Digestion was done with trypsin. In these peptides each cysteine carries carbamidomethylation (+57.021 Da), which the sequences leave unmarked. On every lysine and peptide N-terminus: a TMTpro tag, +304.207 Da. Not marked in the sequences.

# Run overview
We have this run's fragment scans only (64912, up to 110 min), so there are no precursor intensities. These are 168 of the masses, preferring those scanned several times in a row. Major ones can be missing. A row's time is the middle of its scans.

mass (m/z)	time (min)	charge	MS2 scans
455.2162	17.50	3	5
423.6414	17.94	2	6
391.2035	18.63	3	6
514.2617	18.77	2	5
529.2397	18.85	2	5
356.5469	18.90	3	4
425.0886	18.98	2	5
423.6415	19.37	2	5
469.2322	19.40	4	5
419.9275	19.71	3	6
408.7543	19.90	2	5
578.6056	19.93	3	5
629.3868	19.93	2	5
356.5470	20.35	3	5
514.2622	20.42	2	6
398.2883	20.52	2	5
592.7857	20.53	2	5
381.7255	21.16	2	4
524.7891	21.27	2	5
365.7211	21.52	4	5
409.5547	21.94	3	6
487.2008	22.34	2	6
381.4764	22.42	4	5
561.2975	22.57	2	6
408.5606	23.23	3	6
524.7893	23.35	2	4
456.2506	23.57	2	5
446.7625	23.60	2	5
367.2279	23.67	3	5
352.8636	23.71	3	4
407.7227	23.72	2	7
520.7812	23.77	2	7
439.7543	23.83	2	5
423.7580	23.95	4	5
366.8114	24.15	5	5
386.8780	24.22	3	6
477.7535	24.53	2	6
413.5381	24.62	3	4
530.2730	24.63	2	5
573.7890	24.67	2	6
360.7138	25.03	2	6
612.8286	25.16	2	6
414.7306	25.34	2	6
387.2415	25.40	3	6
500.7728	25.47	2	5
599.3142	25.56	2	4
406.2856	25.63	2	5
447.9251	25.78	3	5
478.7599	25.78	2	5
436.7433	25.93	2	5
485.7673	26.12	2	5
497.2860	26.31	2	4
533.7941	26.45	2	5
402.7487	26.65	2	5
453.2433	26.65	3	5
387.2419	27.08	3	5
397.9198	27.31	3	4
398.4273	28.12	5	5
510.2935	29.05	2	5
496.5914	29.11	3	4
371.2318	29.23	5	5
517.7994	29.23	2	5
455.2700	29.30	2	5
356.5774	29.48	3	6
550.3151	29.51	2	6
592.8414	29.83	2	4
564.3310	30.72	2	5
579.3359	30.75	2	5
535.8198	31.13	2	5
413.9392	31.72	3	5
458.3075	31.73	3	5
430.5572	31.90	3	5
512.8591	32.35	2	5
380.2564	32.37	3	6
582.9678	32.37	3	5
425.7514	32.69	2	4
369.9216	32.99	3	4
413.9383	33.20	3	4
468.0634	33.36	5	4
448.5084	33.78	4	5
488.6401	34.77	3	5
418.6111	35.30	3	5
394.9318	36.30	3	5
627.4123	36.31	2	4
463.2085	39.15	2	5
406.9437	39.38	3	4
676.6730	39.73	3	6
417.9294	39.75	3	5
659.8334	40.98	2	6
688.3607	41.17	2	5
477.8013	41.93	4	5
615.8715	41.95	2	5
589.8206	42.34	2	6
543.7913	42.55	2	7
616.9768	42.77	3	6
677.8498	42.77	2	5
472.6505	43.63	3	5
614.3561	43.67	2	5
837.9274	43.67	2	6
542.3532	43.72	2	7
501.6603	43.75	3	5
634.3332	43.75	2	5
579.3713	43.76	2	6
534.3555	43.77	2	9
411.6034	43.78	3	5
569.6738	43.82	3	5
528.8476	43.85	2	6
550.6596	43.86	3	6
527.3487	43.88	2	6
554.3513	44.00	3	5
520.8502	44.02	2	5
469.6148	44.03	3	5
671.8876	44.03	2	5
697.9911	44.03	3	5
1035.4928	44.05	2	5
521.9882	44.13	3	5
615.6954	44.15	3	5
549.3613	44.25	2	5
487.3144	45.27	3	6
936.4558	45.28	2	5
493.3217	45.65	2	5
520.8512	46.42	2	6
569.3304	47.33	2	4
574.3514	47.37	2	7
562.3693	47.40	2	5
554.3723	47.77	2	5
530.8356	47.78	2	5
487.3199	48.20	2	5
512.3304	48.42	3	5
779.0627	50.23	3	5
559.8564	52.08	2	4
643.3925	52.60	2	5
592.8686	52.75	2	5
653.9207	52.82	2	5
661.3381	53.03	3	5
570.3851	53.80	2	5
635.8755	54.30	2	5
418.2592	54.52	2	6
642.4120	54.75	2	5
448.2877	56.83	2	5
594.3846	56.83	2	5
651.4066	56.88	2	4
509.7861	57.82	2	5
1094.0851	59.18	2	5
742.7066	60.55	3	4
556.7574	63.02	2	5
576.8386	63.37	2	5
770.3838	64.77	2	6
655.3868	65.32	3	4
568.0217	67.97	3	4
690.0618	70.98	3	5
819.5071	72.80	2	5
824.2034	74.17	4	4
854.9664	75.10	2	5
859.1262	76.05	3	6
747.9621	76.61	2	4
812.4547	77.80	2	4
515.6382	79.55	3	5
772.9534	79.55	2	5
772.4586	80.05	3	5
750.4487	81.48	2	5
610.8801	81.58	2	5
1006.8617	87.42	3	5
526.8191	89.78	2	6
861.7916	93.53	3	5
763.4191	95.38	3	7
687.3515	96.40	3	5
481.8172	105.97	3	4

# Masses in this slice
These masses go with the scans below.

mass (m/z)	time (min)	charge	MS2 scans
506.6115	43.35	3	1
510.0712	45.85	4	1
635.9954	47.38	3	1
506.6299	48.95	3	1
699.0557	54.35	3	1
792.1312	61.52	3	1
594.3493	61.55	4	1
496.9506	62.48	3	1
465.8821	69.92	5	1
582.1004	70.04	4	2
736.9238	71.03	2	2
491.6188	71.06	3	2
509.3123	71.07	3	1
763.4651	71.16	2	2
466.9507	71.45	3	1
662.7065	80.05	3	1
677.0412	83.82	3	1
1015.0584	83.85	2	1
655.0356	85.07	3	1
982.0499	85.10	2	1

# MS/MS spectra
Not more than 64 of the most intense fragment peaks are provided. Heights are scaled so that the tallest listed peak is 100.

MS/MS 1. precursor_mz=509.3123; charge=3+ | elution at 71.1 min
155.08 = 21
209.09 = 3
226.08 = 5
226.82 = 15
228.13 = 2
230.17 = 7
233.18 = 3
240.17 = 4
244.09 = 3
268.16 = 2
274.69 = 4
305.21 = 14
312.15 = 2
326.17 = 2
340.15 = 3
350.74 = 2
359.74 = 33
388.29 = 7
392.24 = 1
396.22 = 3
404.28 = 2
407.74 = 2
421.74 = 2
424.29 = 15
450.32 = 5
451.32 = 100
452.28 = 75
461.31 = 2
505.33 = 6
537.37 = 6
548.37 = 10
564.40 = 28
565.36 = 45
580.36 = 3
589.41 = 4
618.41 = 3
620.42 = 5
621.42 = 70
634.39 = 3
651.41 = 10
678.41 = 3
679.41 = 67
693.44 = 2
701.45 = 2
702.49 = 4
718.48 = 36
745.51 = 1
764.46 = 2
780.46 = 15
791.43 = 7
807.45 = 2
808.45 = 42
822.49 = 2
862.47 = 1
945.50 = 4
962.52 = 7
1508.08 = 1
Matches:
1. FLNEPGLK | very strong
What each peak is: 451.32 (y1), 452.28 (b1), 621.42 (y3), 679.41 (b3), 565.36 (b2), 808.45 (b4), 718.48 (y4), 359.74 (y4^2), 564.40 (y2), 155.08 (internal-PG), 780.46 (a4), 424.29 (a1), 305.21 (cleaved tag), 651.41 (a3), 791.43 (b4-NH3), 962.52 (b6), 537.37 (a2), 226.08 (internal-NE-H2O), 945.50 (b6-NH3), 244.09 (internal-NE), 268.16 (internal-PGL), 228.13 (internal-LN), 701.45 (y4-NH3)

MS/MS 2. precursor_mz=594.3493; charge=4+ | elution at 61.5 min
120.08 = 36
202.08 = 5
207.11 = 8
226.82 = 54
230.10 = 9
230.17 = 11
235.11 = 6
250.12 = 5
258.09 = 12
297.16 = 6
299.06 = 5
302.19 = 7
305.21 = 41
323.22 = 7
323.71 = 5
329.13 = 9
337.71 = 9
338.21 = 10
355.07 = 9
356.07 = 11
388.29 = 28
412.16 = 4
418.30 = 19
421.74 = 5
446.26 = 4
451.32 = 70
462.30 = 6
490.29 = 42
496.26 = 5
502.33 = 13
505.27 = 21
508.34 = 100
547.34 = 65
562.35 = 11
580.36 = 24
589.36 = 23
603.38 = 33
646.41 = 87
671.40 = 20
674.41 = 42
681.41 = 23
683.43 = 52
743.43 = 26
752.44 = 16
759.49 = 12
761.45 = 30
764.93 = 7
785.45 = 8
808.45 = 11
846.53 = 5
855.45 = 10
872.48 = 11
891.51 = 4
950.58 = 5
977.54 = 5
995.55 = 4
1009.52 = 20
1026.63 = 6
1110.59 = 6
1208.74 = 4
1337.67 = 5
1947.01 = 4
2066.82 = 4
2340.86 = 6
Matches:
1. IEVISSKPCATEK | very strong
What each peak is: 646.41 (b3), 451.32 (y1), 547.34 (b2), 683.43 (b7^2), 305.21 (cleaved tag), 580.36 (y2), 681.41 (y3), 505.27 (y6^2), 1009.52 (y6), 418.30 (b1), 752.44 (y4), 759.49 (b4), 562.35 (y2-H2O), 808.45 (y9^2), 329.13 (internal-PCA), 764.93 (y8^2), 496.26 (y6-H2O^2)
Likely also present: GQIASFSNYGK (3+), giving 490.29 (b2), 508.34 (y2), 603.38 (b3), 671.40 (y3), 674.41 (b4), 761.45 (b5), 785.45 (y4), 872.48 (y5)

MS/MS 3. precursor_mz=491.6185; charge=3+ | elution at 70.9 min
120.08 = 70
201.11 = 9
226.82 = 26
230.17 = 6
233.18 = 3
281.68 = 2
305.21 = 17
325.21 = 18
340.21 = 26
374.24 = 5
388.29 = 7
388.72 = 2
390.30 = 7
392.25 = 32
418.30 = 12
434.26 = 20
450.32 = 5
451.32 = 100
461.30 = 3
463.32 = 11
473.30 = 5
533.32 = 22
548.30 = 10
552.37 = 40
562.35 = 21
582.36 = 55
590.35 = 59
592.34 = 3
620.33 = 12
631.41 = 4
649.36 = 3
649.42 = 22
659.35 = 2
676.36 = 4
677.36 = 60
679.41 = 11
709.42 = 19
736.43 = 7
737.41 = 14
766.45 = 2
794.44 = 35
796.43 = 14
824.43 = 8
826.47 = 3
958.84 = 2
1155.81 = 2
Matches:
1. IDGFGPMK | very strong
What each peak is: 451.32 (y1), 120.08 (F immonium), 590.35 (b3), 582.36 (y2), 794.44 (b5), 340.21 (y3^2), 533.32 (b2), 562.35 (a3), 709.42 (a4), 305.21 (cleaved tag), 737.41 (b4), 418.30 (b1), 679.41 (y3), 390.30 (a1), 736.43 (y4), 766.45 (a5)

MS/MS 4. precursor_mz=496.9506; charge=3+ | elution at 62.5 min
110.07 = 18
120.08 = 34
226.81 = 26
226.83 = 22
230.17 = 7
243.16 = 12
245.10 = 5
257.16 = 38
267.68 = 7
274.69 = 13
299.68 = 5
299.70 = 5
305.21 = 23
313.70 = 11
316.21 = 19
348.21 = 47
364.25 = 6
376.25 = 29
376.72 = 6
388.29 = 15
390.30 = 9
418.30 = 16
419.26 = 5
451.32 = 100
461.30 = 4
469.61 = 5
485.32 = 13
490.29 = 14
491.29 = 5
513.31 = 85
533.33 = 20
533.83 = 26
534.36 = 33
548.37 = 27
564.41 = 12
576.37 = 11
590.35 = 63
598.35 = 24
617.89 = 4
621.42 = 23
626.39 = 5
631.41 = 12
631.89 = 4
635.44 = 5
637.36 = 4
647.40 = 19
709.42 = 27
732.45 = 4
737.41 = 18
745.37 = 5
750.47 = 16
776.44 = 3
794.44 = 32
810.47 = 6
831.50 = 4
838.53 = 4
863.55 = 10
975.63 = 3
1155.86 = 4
Relative to scan 3, this peptide measures about 16.00 Da heavier. Shared peaks include that scan's b1, b2, b3, b4, b5 and y1. Moved by the same mass, divided by the ion's charge: scan 3's y2 to 598.35, y3^2 to 348.21.
Matches:
1. IDGFGPM(+15.99)K | very strong
What each peak is: 451.32 (y1), 590.35 (b3), 348.21 (y3^2), 120.08 (F immonium), 534.36 (y2-CH4SO), 794.44 (b5), 709.42 (a4), 598.35 (y2), 305.21 (cleaved tag), 533.33 (b2), 316.21 (y3-CH4SO^2), 737.41 (b4), 418.30 (b1), 631.41 (y3-CH4SO), 390.30 (a1), 267.68 (y2-CH4SO^2), 376.72 (y4^2), 299.68 (y2^2)
Likely also present: AHILEGLK (3+), giving 513.31 (b2), 564.41 (y2), 621.42 (y3), 626.39 (b3), 750.47 (y4), 863.55 (y5)

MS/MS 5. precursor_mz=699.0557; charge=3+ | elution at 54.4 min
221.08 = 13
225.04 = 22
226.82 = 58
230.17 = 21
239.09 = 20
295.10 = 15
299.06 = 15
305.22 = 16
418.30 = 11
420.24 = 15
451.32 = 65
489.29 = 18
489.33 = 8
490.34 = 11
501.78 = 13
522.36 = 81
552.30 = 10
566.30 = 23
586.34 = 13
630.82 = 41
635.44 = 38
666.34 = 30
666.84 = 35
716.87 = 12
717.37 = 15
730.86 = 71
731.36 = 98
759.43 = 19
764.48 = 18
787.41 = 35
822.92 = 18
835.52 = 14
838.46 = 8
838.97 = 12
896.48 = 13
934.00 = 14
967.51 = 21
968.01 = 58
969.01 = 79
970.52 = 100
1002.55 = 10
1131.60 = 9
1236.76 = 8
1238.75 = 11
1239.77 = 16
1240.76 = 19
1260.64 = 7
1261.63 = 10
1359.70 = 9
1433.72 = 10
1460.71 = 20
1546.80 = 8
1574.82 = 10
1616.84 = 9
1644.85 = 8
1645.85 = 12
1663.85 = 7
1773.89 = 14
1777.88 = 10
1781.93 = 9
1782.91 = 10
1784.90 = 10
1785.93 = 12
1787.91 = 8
Matches:
1. DRLSPEEEAELAK | very strong
What each peak is: 731.36 (b10^2 iso1), 522.36 (y2), 730.86 (b10^2), 451.32 (y1), 630.82 (b8^2), 635.44 (y3), 666.84 (b9^2 iso1), 787.41 (b11^2), 666.34 (b9^2), 566.30 (b7^2), 1460.71 (b10), 759.43 (b4-NH3), 822.92 (b12^2), 764.48 (y4), 305.22 (cleaved tag), 420.24 (b1), 835.52 (y5), 501.78 (b6^2), 1645.85 (b12 iso1), 838.97 (y12^2 iso1), 1002.55 (b6), 1261.63 (b8 iso1), 1131.60 (b7), 1616.84 (a12), 1644.85 (b12), 838.46 (y12^2), 1260.64 (b8)

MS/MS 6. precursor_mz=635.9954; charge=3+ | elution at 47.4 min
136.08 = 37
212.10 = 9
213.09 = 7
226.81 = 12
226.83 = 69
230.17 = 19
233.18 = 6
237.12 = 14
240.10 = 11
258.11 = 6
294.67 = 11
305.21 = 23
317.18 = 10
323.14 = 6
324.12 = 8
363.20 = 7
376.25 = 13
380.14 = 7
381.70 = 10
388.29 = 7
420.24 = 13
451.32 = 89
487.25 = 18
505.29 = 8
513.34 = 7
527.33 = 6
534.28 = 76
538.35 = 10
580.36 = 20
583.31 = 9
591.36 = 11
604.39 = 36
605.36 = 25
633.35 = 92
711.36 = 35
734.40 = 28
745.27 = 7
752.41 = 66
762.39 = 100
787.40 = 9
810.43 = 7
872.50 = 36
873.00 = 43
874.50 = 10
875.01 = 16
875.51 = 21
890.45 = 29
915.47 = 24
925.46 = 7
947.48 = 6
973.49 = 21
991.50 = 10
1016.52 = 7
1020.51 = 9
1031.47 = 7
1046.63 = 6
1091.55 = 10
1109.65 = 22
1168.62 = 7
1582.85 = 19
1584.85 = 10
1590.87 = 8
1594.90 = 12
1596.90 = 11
Matches:
1. S(+27.99)NVEQTYDGEK | strong
What each peak is: 762.39 (b4), 633.35 (b3), 451.32 (y1), 534.28 (b2), 752.41 (y4), 136.08 (Y immonium), 890.45 (b5), 734.40 (y4-H2O), 605.36 (a3), 915.47 (y5), 305.21 (cleaved tag), 973.49 (b6-H2O), 580.36 (y2), 420.24 (b1), 240.10 (internal-EQ-H2O), 991.50 (b6), 1016.52 (y6), 380.14 (internal-TYD), 258.11 (internal-EQ)

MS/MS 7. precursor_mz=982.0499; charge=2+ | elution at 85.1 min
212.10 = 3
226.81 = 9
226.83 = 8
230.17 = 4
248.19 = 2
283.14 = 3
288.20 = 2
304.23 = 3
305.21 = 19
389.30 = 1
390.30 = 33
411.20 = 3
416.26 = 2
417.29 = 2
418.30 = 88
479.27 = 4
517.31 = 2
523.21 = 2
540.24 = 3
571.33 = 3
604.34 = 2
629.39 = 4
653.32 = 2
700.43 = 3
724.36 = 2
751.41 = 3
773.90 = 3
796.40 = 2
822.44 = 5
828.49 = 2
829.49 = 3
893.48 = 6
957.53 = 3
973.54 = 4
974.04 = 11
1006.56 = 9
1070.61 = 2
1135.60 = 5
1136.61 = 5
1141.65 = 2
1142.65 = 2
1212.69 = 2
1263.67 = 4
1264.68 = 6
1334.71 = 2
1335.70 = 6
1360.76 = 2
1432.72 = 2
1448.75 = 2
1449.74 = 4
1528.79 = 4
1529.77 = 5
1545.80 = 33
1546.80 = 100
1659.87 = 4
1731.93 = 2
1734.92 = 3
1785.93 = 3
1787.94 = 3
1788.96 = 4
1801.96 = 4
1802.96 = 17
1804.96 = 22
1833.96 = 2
Matches:
1. LPNAQELAAFSTQLR | very strong
What each peak is: 418.30 (b1), 390.30 (a1), 1545.80 (y14), 305.21 (cleaved tag), 1006.56 (y9), 893.48 (y8), 1264.68 (y11 iso1), 1136.61 (y10 iso1), 1135.60 (y10), 822.44 (y7), 1528.79 (y14-NH3), 629.39 (b3), 973.54 (parent-NH3^2), 1263.67 (y11), 1788.96 (b14), 957.53 (b6), 411.20 (internal-PNAQ), 751.41 (y6), 283.14 (internal-PNA), 540.24 (internal-PNAQE), 700.43 (b4), 212.10 (internal-PN), 1334.71 (y12), 604.34 (y5), 653.32 (internal-PNAQEL), 1070.61 (b7), 1212.69 (b9), 1448.75 (y13), 288.20 (y2), 517.31 (y4), 1142.65 (b8 iso1), 828.49 (b5), 416.26 (y3), 1141.65 (b8)

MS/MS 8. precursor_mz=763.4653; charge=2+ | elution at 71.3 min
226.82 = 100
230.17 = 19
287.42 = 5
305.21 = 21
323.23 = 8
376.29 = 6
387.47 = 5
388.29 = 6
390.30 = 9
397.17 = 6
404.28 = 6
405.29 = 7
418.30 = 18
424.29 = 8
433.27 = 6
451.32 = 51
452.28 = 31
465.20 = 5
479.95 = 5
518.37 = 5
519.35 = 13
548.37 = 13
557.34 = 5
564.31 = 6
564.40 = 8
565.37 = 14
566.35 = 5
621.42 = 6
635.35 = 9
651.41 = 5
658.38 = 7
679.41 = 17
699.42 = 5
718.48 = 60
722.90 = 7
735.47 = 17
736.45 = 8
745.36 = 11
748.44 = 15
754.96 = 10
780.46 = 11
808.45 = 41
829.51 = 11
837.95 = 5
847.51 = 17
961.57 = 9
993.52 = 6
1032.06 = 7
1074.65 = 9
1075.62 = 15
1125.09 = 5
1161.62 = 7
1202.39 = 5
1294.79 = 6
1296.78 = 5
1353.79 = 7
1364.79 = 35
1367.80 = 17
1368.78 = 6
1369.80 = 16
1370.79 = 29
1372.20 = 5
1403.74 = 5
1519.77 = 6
Same neutral mass as scan 1, in a different charge state and at about the same time. Shared peaks include scan 1's b1, b2, b3, b4, y1, y2, y3 and y4.
Matches:
1. FLNEPGLK | very strong
What each peak is: 718.48 (y4), 451.32 (y1), 808.45 (b4), 452.28 (b1), 305.21 (cleaved tag), 847.51 (y5), 679.41 (b3), 1075.62 (b7), 565.37 (b2), 829.51 (y5-H2O), 780.46 (a4), 754.96 (parent-NH3^2), 961.57 (y6), 1074.65 (y7), 424.29 (a1), 564.40 (y2), 621.42 (y3), 651.41 (a3)

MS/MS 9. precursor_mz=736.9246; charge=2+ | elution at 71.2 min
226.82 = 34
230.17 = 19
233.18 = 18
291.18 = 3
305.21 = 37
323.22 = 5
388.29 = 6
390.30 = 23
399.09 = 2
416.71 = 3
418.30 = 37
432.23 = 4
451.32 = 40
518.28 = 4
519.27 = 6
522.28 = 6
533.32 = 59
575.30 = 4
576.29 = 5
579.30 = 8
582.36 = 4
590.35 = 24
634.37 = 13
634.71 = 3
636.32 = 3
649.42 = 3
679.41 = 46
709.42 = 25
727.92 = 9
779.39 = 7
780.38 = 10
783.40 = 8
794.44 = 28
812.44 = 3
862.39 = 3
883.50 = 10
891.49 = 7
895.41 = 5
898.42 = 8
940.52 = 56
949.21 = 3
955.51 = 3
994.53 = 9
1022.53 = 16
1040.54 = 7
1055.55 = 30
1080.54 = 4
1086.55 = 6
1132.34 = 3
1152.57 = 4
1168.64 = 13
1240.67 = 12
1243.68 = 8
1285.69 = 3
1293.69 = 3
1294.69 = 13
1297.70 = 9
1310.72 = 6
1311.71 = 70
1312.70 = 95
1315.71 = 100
The same neutral mass as scan 3, in a different charge state and at about the same time. Recurring here: scan 3's b1, b2, b3, b5, y1, y2 and y3.
Matches:
1. IDGFGPMK | very strong
What each peak is: 533.32 (b2), 940.52 (y6), 679.41 (y3), 451.32 (y1), 305.21 (cleaved tag), 418.30 (b1), 1055.55 (y7), 794.44 (b5), 590.35 (b3), 390.30 (a1), 1022.53 (b7), 883.50 (y5), 994.53 (a7), 727.92 (parent-H2O^2), 891.49 (b6), 519.27 (y7-H2O^2), 582.36 (y2)

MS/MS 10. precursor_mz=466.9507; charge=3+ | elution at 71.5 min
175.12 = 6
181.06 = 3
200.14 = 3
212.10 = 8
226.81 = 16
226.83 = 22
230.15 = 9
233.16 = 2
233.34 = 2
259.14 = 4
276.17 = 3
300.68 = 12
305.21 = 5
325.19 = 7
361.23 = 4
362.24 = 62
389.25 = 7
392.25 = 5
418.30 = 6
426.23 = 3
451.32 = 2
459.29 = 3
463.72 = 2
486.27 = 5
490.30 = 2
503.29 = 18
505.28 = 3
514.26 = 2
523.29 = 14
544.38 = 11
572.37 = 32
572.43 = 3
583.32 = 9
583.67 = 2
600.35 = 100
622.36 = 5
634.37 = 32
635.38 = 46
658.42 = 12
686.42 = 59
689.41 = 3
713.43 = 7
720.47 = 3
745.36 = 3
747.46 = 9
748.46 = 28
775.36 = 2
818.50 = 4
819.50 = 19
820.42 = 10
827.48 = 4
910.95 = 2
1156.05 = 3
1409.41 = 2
Matches:
1. GPLNLPNLTR | very strong
What each peak is: 600.35 (y5), 362.24 (b1), 686.42 (b4), 572.37 (b3), 503.29 (y4), 658.42 (a4), 300.68 (y5^2), 544.38 (a3), 583.32 (y5-NH3), 212.10 (internal-PN), 389.25 (y3), 713.43 (y6), 325.19 (internal-PLN), 175.12 (y1), 305.21 (cleaved tag), 486.27 (y4-NH3), 827.48 (y7), 259.14 (y2-NH3), 276.17 (y2), 459.29 (b2), 426.23 (internal-PNLT)

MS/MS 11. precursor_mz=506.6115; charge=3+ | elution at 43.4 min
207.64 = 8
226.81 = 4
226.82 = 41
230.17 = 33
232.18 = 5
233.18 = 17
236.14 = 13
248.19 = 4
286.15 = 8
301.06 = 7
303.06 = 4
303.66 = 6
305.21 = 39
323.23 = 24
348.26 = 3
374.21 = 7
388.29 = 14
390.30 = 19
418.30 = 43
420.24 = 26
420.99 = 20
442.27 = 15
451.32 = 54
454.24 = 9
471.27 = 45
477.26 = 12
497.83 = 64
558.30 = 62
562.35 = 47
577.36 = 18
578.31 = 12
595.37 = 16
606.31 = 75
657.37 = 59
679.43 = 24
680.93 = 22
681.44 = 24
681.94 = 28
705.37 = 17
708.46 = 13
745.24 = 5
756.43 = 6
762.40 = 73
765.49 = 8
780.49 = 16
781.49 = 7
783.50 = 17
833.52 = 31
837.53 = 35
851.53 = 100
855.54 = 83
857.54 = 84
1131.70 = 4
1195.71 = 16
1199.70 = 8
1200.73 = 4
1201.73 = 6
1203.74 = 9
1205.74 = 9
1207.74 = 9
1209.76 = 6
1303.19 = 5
Matches:
1. N(+0.98)GEVGVVSPAQR | very strong
What each peak is: 606.31 (b3), 762.40 (b5), 558.30 (y5), 657.37 (y6), 471.27 (y4), 305.21 (cleaved tag), 420.24 (b1), 705.37 (b4), 236.14 (y4^2), 578.31 (a3), 477.26 (b2), 454.24 (y4-NH3), 286.15 (y2-NH3), 374.21 (y3), 756.43 (y7)

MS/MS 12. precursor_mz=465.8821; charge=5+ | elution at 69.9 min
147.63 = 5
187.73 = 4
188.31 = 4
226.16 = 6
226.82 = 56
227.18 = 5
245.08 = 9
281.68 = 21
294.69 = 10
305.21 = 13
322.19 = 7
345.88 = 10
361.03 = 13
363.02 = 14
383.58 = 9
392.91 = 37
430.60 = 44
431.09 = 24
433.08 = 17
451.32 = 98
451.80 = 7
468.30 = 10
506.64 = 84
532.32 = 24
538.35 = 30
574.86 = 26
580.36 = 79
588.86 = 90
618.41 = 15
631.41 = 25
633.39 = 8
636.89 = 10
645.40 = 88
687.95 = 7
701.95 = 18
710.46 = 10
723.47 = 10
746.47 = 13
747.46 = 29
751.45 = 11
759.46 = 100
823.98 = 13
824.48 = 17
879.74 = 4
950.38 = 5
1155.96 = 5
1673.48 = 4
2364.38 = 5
Matches:
1. RRPYSVILLDEVEK | very strong
What each peak is: 759.46 (b10^2), 451.32 (y1), 588.86 (b7^2), 645.40 (b8^2), 506.64 (b10^3), 580.36 (y2), 430.60 (b8^3), 392.91 (b7^3), 532.32 (b6^2), 281.68 (y2-H2O^2), 701.95 (b9^2), 824.48 (b11^2 iso1), 305.21 (cleaved tag), 823.98 (b11^2), 468.30 (b9^3), 636.89 (b8-NH3^2), 245.08 (internal-DE), 322.19 (b5^3), 226.16 (y1^2), 227.18 (internal-IL)

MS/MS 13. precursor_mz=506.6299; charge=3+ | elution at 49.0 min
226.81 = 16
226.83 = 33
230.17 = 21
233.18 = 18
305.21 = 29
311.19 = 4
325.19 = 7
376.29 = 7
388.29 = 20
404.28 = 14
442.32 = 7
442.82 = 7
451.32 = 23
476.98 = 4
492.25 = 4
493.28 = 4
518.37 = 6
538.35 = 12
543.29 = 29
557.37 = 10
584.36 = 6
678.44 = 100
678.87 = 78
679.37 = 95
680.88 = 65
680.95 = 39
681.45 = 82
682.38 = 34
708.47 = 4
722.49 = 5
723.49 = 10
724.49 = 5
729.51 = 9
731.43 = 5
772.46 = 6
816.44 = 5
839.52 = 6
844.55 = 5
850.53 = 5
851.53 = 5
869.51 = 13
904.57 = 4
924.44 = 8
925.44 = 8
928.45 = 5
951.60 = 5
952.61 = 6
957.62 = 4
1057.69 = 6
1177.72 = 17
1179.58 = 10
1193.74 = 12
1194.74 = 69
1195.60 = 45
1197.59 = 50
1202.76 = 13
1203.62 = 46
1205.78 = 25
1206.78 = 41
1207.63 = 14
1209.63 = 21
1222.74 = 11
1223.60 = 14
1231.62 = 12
Matches:
1. GMRPSFSK | strong
What each peak is: 305.21 (cleaved tag), 451.32 (y1), 869.51 (y5), 538.35 (y2), 325.19 (b3^2), 772.46 (y4), 816.44 (b5-NH3), 493.28 (b2)

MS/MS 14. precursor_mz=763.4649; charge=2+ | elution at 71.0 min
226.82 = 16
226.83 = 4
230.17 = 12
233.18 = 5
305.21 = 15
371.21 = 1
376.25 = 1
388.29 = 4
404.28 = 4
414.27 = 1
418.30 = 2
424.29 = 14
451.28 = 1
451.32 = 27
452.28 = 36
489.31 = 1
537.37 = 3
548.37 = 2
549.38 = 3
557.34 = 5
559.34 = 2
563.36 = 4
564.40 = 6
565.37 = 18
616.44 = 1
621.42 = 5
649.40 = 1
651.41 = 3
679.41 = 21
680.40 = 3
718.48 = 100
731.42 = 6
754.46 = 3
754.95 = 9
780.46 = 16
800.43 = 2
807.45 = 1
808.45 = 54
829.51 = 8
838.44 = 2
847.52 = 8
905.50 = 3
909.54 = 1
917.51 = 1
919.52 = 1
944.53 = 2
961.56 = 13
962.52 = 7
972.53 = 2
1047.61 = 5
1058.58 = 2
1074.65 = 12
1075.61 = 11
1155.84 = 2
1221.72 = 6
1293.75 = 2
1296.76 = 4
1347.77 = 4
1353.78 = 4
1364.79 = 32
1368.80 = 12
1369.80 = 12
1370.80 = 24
Same neutral mass as scan 1, at another charge and at about the same time. The peaks in common include that scan's b2, b3, b4, b6, y1, y2, y3 and y4.
Matches:
1. FLNEPGLK | very strong
What each peak is: 718.48 (y4), 808.45 (b4), 452.28 (b1), 451.32 (y1), 679.41 (b3), 565.37 (b2), 780.46 (a4), 305.21 (cleaved tag), 424.29 (a1), 961.56 (y6), 1074.65 (y7), 1075.61 (b7), 754.95 (parent-NH3^2), 847.52 (y5), 829.51 (y5-H2O), 962.52 (b6), 564.40 (y2), 1047.61 (a7), 621.42 (y3), 754.46 (parent-H2O^2), 651.41 (a3), 905.50 (b5), 537.37 (a2), 1058.58 (b7-NH3)

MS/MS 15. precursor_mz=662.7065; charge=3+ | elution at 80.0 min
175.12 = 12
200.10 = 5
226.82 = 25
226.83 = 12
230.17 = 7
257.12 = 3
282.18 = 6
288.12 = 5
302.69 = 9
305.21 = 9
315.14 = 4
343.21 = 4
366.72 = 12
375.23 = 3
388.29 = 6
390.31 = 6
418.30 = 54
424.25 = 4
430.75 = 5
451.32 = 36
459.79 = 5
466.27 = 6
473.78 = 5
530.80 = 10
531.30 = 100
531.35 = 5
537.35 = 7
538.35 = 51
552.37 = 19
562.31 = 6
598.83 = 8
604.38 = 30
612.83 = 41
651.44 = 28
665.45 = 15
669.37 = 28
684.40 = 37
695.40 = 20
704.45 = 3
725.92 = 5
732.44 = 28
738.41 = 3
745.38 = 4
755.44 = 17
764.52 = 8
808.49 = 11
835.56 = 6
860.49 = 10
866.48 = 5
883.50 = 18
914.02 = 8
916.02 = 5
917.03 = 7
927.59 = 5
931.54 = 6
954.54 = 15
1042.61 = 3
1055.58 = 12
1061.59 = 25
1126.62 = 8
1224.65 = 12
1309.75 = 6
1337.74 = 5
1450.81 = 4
Matches:
1. IWQQATAQAPALLDR | very strong
What each peak is: 418.30 (b1), 684.40 (y6), 604.38 (b2), 732.44 (b3), 883.50 (y8), 755.44 (y7), 954.54 (y9), 1055.58 (y10), 175.12 (y1), 860.49 (b4), 305.21 (cleaved tag), 1126.62 (y11), 931.54 (b5), 390.31 (a1), 282.18 (internal-PAL), 866.48 (y8-NH3), 738.41 (y7-NH3), 704.45 (a3)

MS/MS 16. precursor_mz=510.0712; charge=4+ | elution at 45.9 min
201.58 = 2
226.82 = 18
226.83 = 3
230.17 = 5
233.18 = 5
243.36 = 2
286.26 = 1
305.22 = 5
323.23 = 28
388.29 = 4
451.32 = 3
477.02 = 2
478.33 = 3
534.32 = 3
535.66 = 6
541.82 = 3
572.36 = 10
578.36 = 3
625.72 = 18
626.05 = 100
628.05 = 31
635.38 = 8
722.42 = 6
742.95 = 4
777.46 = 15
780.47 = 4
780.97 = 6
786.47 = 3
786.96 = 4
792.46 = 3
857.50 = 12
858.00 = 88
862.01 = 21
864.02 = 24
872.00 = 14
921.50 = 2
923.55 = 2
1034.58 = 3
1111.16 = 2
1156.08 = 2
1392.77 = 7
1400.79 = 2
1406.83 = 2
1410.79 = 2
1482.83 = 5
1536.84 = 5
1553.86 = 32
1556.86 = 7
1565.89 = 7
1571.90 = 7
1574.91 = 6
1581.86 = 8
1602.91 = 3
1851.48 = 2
Matches: no reliable match

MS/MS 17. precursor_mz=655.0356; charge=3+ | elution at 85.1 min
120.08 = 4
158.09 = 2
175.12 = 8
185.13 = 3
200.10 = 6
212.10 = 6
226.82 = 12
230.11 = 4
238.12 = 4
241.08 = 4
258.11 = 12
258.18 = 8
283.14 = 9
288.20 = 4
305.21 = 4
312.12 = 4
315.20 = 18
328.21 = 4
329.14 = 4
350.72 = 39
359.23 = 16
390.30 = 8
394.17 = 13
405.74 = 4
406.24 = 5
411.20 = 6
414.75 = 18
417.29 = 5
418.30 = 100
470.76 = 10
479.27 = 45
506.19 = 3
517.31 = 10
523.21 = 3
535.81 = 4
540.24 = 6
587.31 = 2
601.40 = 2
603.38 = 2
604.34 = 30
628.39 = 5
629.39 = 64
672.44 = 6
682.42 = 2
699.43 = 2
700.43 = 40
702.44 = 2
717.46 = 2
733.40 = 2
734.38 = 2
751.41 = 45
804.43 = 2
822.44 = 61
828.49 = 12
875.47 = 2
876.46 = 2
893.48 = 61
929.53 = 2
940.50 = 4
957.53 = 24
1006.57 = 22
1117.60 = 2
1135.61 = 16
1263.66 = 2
The same neutral mass as scan 7, at another charge and at about the same time. The peaks in common include that scan's y4, y5, y6, y7, y8, y9, y10 and y11.
Matches:
1. LPNAQELAAFSTQLR | very strong
What each peak is: 418.30 (b1), 629.39 (b3), 822.44 (y7), 893.48 (y8), 751.41 (y6), 700.43 (b4), 604.34 (y5), 957.53 (b6), 1006.57 (y9), 1135.61 (y10), 828.49 (b5), 258.11 (internal-QE), 517.31 (y4), 283.14 (internal-PNA), 175.12 (y1), 390.30 (a1), 200.10 (internal-AQ), 411.20 (internal-PNAQ), 212.10 (internal-PN), 540.24 (internal-PNAQE), 672.44 (a4), 329.14 (internal-AQE), 120.08 (F immonium), 288.20 (y2), 230.11 (internal-TQ), 305.21 (cleaved tag), 940.50 (b6-NH3), 185.13 (internal-LA), 875.47 (y8-H2O), 733.40 (y6-H2O), 1117.60 (y10-H2O), 601.40 (a3), 804.43 (y7-H2O), 876.46 (y8-NH3), 734.38 (y6-NH3), 929.53 (a6), 1263.66 (y11), 682.42 (b4-H2O), 587.31 (y5-NH3), 158.09 (y1-NH3)

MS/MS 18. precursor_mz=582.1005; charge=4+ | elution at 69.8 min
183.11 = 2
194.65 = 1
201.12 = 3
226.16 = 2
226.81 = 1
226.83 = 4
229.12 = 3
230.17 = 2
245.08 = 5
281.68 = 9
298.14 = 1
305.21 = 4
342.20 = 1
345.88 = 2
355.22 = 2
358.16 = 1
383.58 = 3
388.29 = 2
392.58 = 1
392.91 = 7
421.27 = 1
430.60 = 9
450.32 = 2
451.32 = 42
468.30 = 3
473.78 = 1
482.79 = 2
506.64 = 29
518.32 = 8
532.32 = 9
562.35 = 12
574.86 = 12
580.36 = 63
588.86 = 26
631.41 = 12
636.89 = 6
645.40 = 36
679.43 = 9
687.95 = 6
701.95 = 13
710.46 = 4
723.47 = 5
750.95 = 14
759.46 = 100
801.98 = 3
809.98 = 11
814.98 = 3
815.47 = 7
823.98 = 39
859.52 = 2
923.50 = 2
The same neutral mass as scan 12, in a different charge state and at about the same time. Shared peaks include scan 12's b9^2, b9^3, b10^2, b10^3, b11^2, y1, y1^2 and y2.
Matches:
1. RRPYSVILLDEVEK | very strong
What each peak is: 759.46 (b10^2), 580.36 (y2), 451.32 (y1), 823.98 (b11^2), 645.40 (b8^2), 506.64 (b10^3), 588.86 (b7^2), 750.95 (b10-NH3^2), 701.95 (b9^2), 562.35 (y2-H2O), 532.32 (b6^2), 430.60 (b8^3), 281.68 (y2-H2O^2), 679.43 (y3), 392.91 (b7^3), 815.47 (b11-NH3^2), 636.89 (b8-NH3^2), 245.08 (internal-DE), 305.21 (cleaved tag), 201.12 (internal-LD-CO), 229.12 (internal-LD), 468.30 (b9^3), 814.98 (b11-H2O^2), 859.52 (b4-H2O), 355.22 (b6^3), 226.16 (y1^2), 923.50 (y5), 482.79 (b5^2), 358.16 (internal-LDE), 473.78 (b5-H2O^2), 342.20 (internal-LLD)

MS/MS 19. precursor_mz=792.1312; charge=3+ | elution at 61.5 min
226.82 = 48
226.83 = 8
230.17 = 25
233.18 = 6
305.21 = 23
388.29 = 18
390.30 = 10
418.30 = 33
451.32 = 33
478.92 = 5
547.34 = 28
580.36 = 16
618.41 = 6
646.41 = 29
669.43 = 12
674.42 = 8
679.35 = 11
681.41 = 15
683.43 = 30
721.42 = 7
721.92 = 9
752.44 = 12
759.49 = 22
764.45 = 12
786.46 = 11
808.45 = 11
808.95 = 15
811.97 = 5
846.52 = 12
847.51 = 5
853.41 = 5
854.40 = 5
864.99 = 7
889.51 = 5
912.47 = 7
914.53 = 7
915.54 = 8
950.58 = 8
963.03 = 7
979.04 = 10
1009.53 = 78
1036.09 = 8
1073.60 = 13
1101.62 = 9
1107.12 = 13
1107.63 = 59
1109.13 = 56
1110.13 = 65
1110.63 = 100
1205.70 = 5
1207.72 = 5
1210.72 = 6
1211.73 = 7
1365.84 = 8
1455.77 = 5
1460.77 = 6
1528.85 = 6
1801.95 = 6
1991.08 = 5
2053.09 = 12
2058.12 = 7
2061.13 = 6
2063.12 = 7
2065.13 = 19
The same neutral mass as scan 2, at another charge and at about the same time. The peaks in common include that scan's b4, b7^2, y1, y2, y3, y4, y6 and y9^2.
Matches:
1. IEVISSKPCATEK | very strong
What each peak is: 1009.53 (y6), 418.30 (b1), 451.32 (y1), 683.43 (b7^2), 646.41 (b3), 547.34 (b2), 305.21 (cleaved tag), 759.49 (b4), 580.36 (y2), 808.95 (y9^2 iso1), 681.41 (y3), 846.52 (b5), 752.44 (y4), 786.46 (parent-NH3^3), 808.45 (y9^2), 390.30 (a1), 979.04 (y12^2), 721.92 (y7^2 iso1), 674.42 (b7-H2O^2), 1365.84 (b7), 915.54 (b6-H2O), 914.53 (y11^2), 912.47 (y5), 864.99 (y10^2), 721.42 (y7^2), 618.41 (a3), 1528.85 (y8), 811.97 (b9^2), 889.51 (b11-NH3^2)

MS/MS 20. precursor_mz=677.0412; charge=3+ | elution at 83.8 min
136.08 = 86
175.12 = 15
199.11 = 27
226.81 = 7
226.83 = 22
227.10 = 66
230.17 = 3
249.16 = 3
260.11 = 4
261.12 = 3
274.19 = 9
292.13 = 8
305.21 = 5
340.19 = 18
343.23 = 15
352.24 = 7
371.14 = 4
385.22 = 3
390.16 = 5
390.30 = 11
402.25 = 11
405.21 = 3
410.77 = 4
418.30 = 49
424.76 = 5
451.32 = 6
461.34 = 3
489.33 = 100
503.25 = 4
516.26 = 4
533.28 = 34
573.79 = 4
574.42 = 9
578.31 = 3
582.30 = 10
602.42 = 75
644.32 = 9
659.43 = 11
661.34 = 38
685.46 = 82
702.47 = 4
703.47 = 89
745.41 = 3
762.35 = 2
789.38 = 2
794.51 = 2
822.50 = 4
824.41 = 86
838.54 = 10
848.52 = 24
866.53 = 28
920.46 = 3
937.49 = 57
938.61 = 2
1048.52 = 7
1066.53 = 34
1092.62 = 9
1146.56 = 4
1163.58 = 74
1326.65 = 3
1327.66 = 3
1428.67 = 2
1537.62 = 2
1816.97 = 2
Matches:
1. LAITYPEIYQMQVR | very strong
What each peak is: 489.33 (b2), 703.47 (b4), 824.41 (y6), 136.08 (Y immonium), 685.46 (b4-H2O), 602.42 (b3), 1163.58 (y9), 227.10 (internal-PE), 937.49 (y7), 418.30 (b1), 661.34 (y5), 533.28 (y4), 1066.53 (y8), 866.53 (b5), 199.11 (internal-PE-CO), 848.52 (b5-H2O), 340.19 (internal-PEI), 175.12 (y1), 390.30 (a1), 402.25 (y3), 582.30 (y9^2), 838.54 (a5), 274.19 (y2), 574.42 (a3), 1092.62 (b7), 644.32 (y5-NH3), 292.13 (internal-YQ), 1048.52 (y8-H2O), 390.16 (internal-YPE), 305.21 (cleaved tag), 516.26 (y4-NH3), 1146.56 (y9-NH3), 503.25 (internal-YPEI), 260.11 (internal-QM), 461.34 (a2), 405.21 (internal-IYQ), 385.22 (y3-NH3), 261.12 (internal-YP), 920.46 (y7-NH3), 1326.65 (y10), 762.35 (internal-PEIYQM)

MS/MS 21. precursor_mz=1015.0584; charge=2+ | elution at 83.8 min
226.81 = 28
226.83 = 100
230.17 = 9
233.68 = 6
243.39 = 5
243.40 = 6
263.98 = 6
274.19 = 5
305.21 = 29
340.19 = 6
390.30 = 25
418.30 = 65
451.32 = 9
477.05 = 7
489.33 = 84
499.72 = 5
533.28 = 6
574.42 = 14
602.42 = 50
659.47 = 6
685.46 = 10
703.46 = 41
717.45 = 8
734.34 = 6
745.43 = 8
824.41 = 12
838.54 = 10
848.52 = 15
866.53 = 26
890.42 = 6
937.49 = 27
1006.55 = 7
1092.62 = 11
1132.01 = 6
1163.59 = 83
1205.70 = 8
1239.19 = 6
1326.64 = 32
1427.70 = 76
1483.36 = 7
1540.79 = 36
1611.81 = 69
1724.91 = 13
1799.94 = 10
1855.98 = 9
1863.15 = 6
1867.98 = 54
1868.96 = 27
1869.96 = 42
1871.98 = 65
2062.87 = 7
Same neutral mass as scan 20, in a different charge state and at about the same time. Recurring here: scan 20's b5, b7, y2, y4, y6, y7, y9 and y10.
Matches:
1. LAITYPEIYQMQVR | very strong
What each peak is: 489.33 (b2), 1163.59 (y9), 1427.70 (y11), 1611.81 (y13), 418.30 (b1), 602.42 (b3), 703.46 (b4), 1540.79 (y12), 1326.64 (y10), 305.21 (cleaved tag), 937.49 (y7), 866.53 (b5), 390.30 (a1), 848.52 (b5-H2O), 574.42 (a3), 824.41 (y6), 1092.62 (b7), 838.54 (a5), 685.46 (b4-H2O), 1205.70 (b8), 1006.55 (parent-NH3^2), 533.28 (y4), 340.19 (internal-PEI), 274.19 (y2)

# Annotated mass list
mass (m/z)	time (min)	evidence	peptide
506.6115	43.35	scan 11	N(+0.98)GEVGVVSPAQR
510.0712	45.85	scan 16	unassigned
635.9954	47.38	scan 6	S(+27.99)NVEQTYDGEK
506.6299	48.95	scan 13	GMRPSFSK
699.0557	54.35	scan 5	DRLSPEEEAELAK
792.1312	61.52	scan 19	IEVISSKPCATEK
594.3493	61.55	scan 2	IEVISSKPCATEK
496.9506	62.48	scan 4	IDGFGPM(+15.99)K
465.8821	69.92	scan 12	RRPYSVILLDEVEK
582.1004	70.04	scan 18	RRPYSVILLDEVEK
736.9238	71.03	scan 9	IDGFGPMK
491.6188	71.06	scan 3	IDGFGPMK
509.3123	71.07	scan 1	FLNEPGLK
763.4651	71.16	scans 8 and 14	FLNEPGLK
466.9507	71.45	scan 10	GPLNLPNLTR
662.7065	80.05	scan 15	IWQQATAQAPALLDR
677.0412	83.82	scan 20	LAITYPEIYQMQVR
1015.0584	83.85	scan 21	LAITYPEIYQMQVR
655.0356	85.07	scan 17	LPNAQELAAFSTQLR
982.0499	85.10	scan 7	LPNAQELAAFSTQLR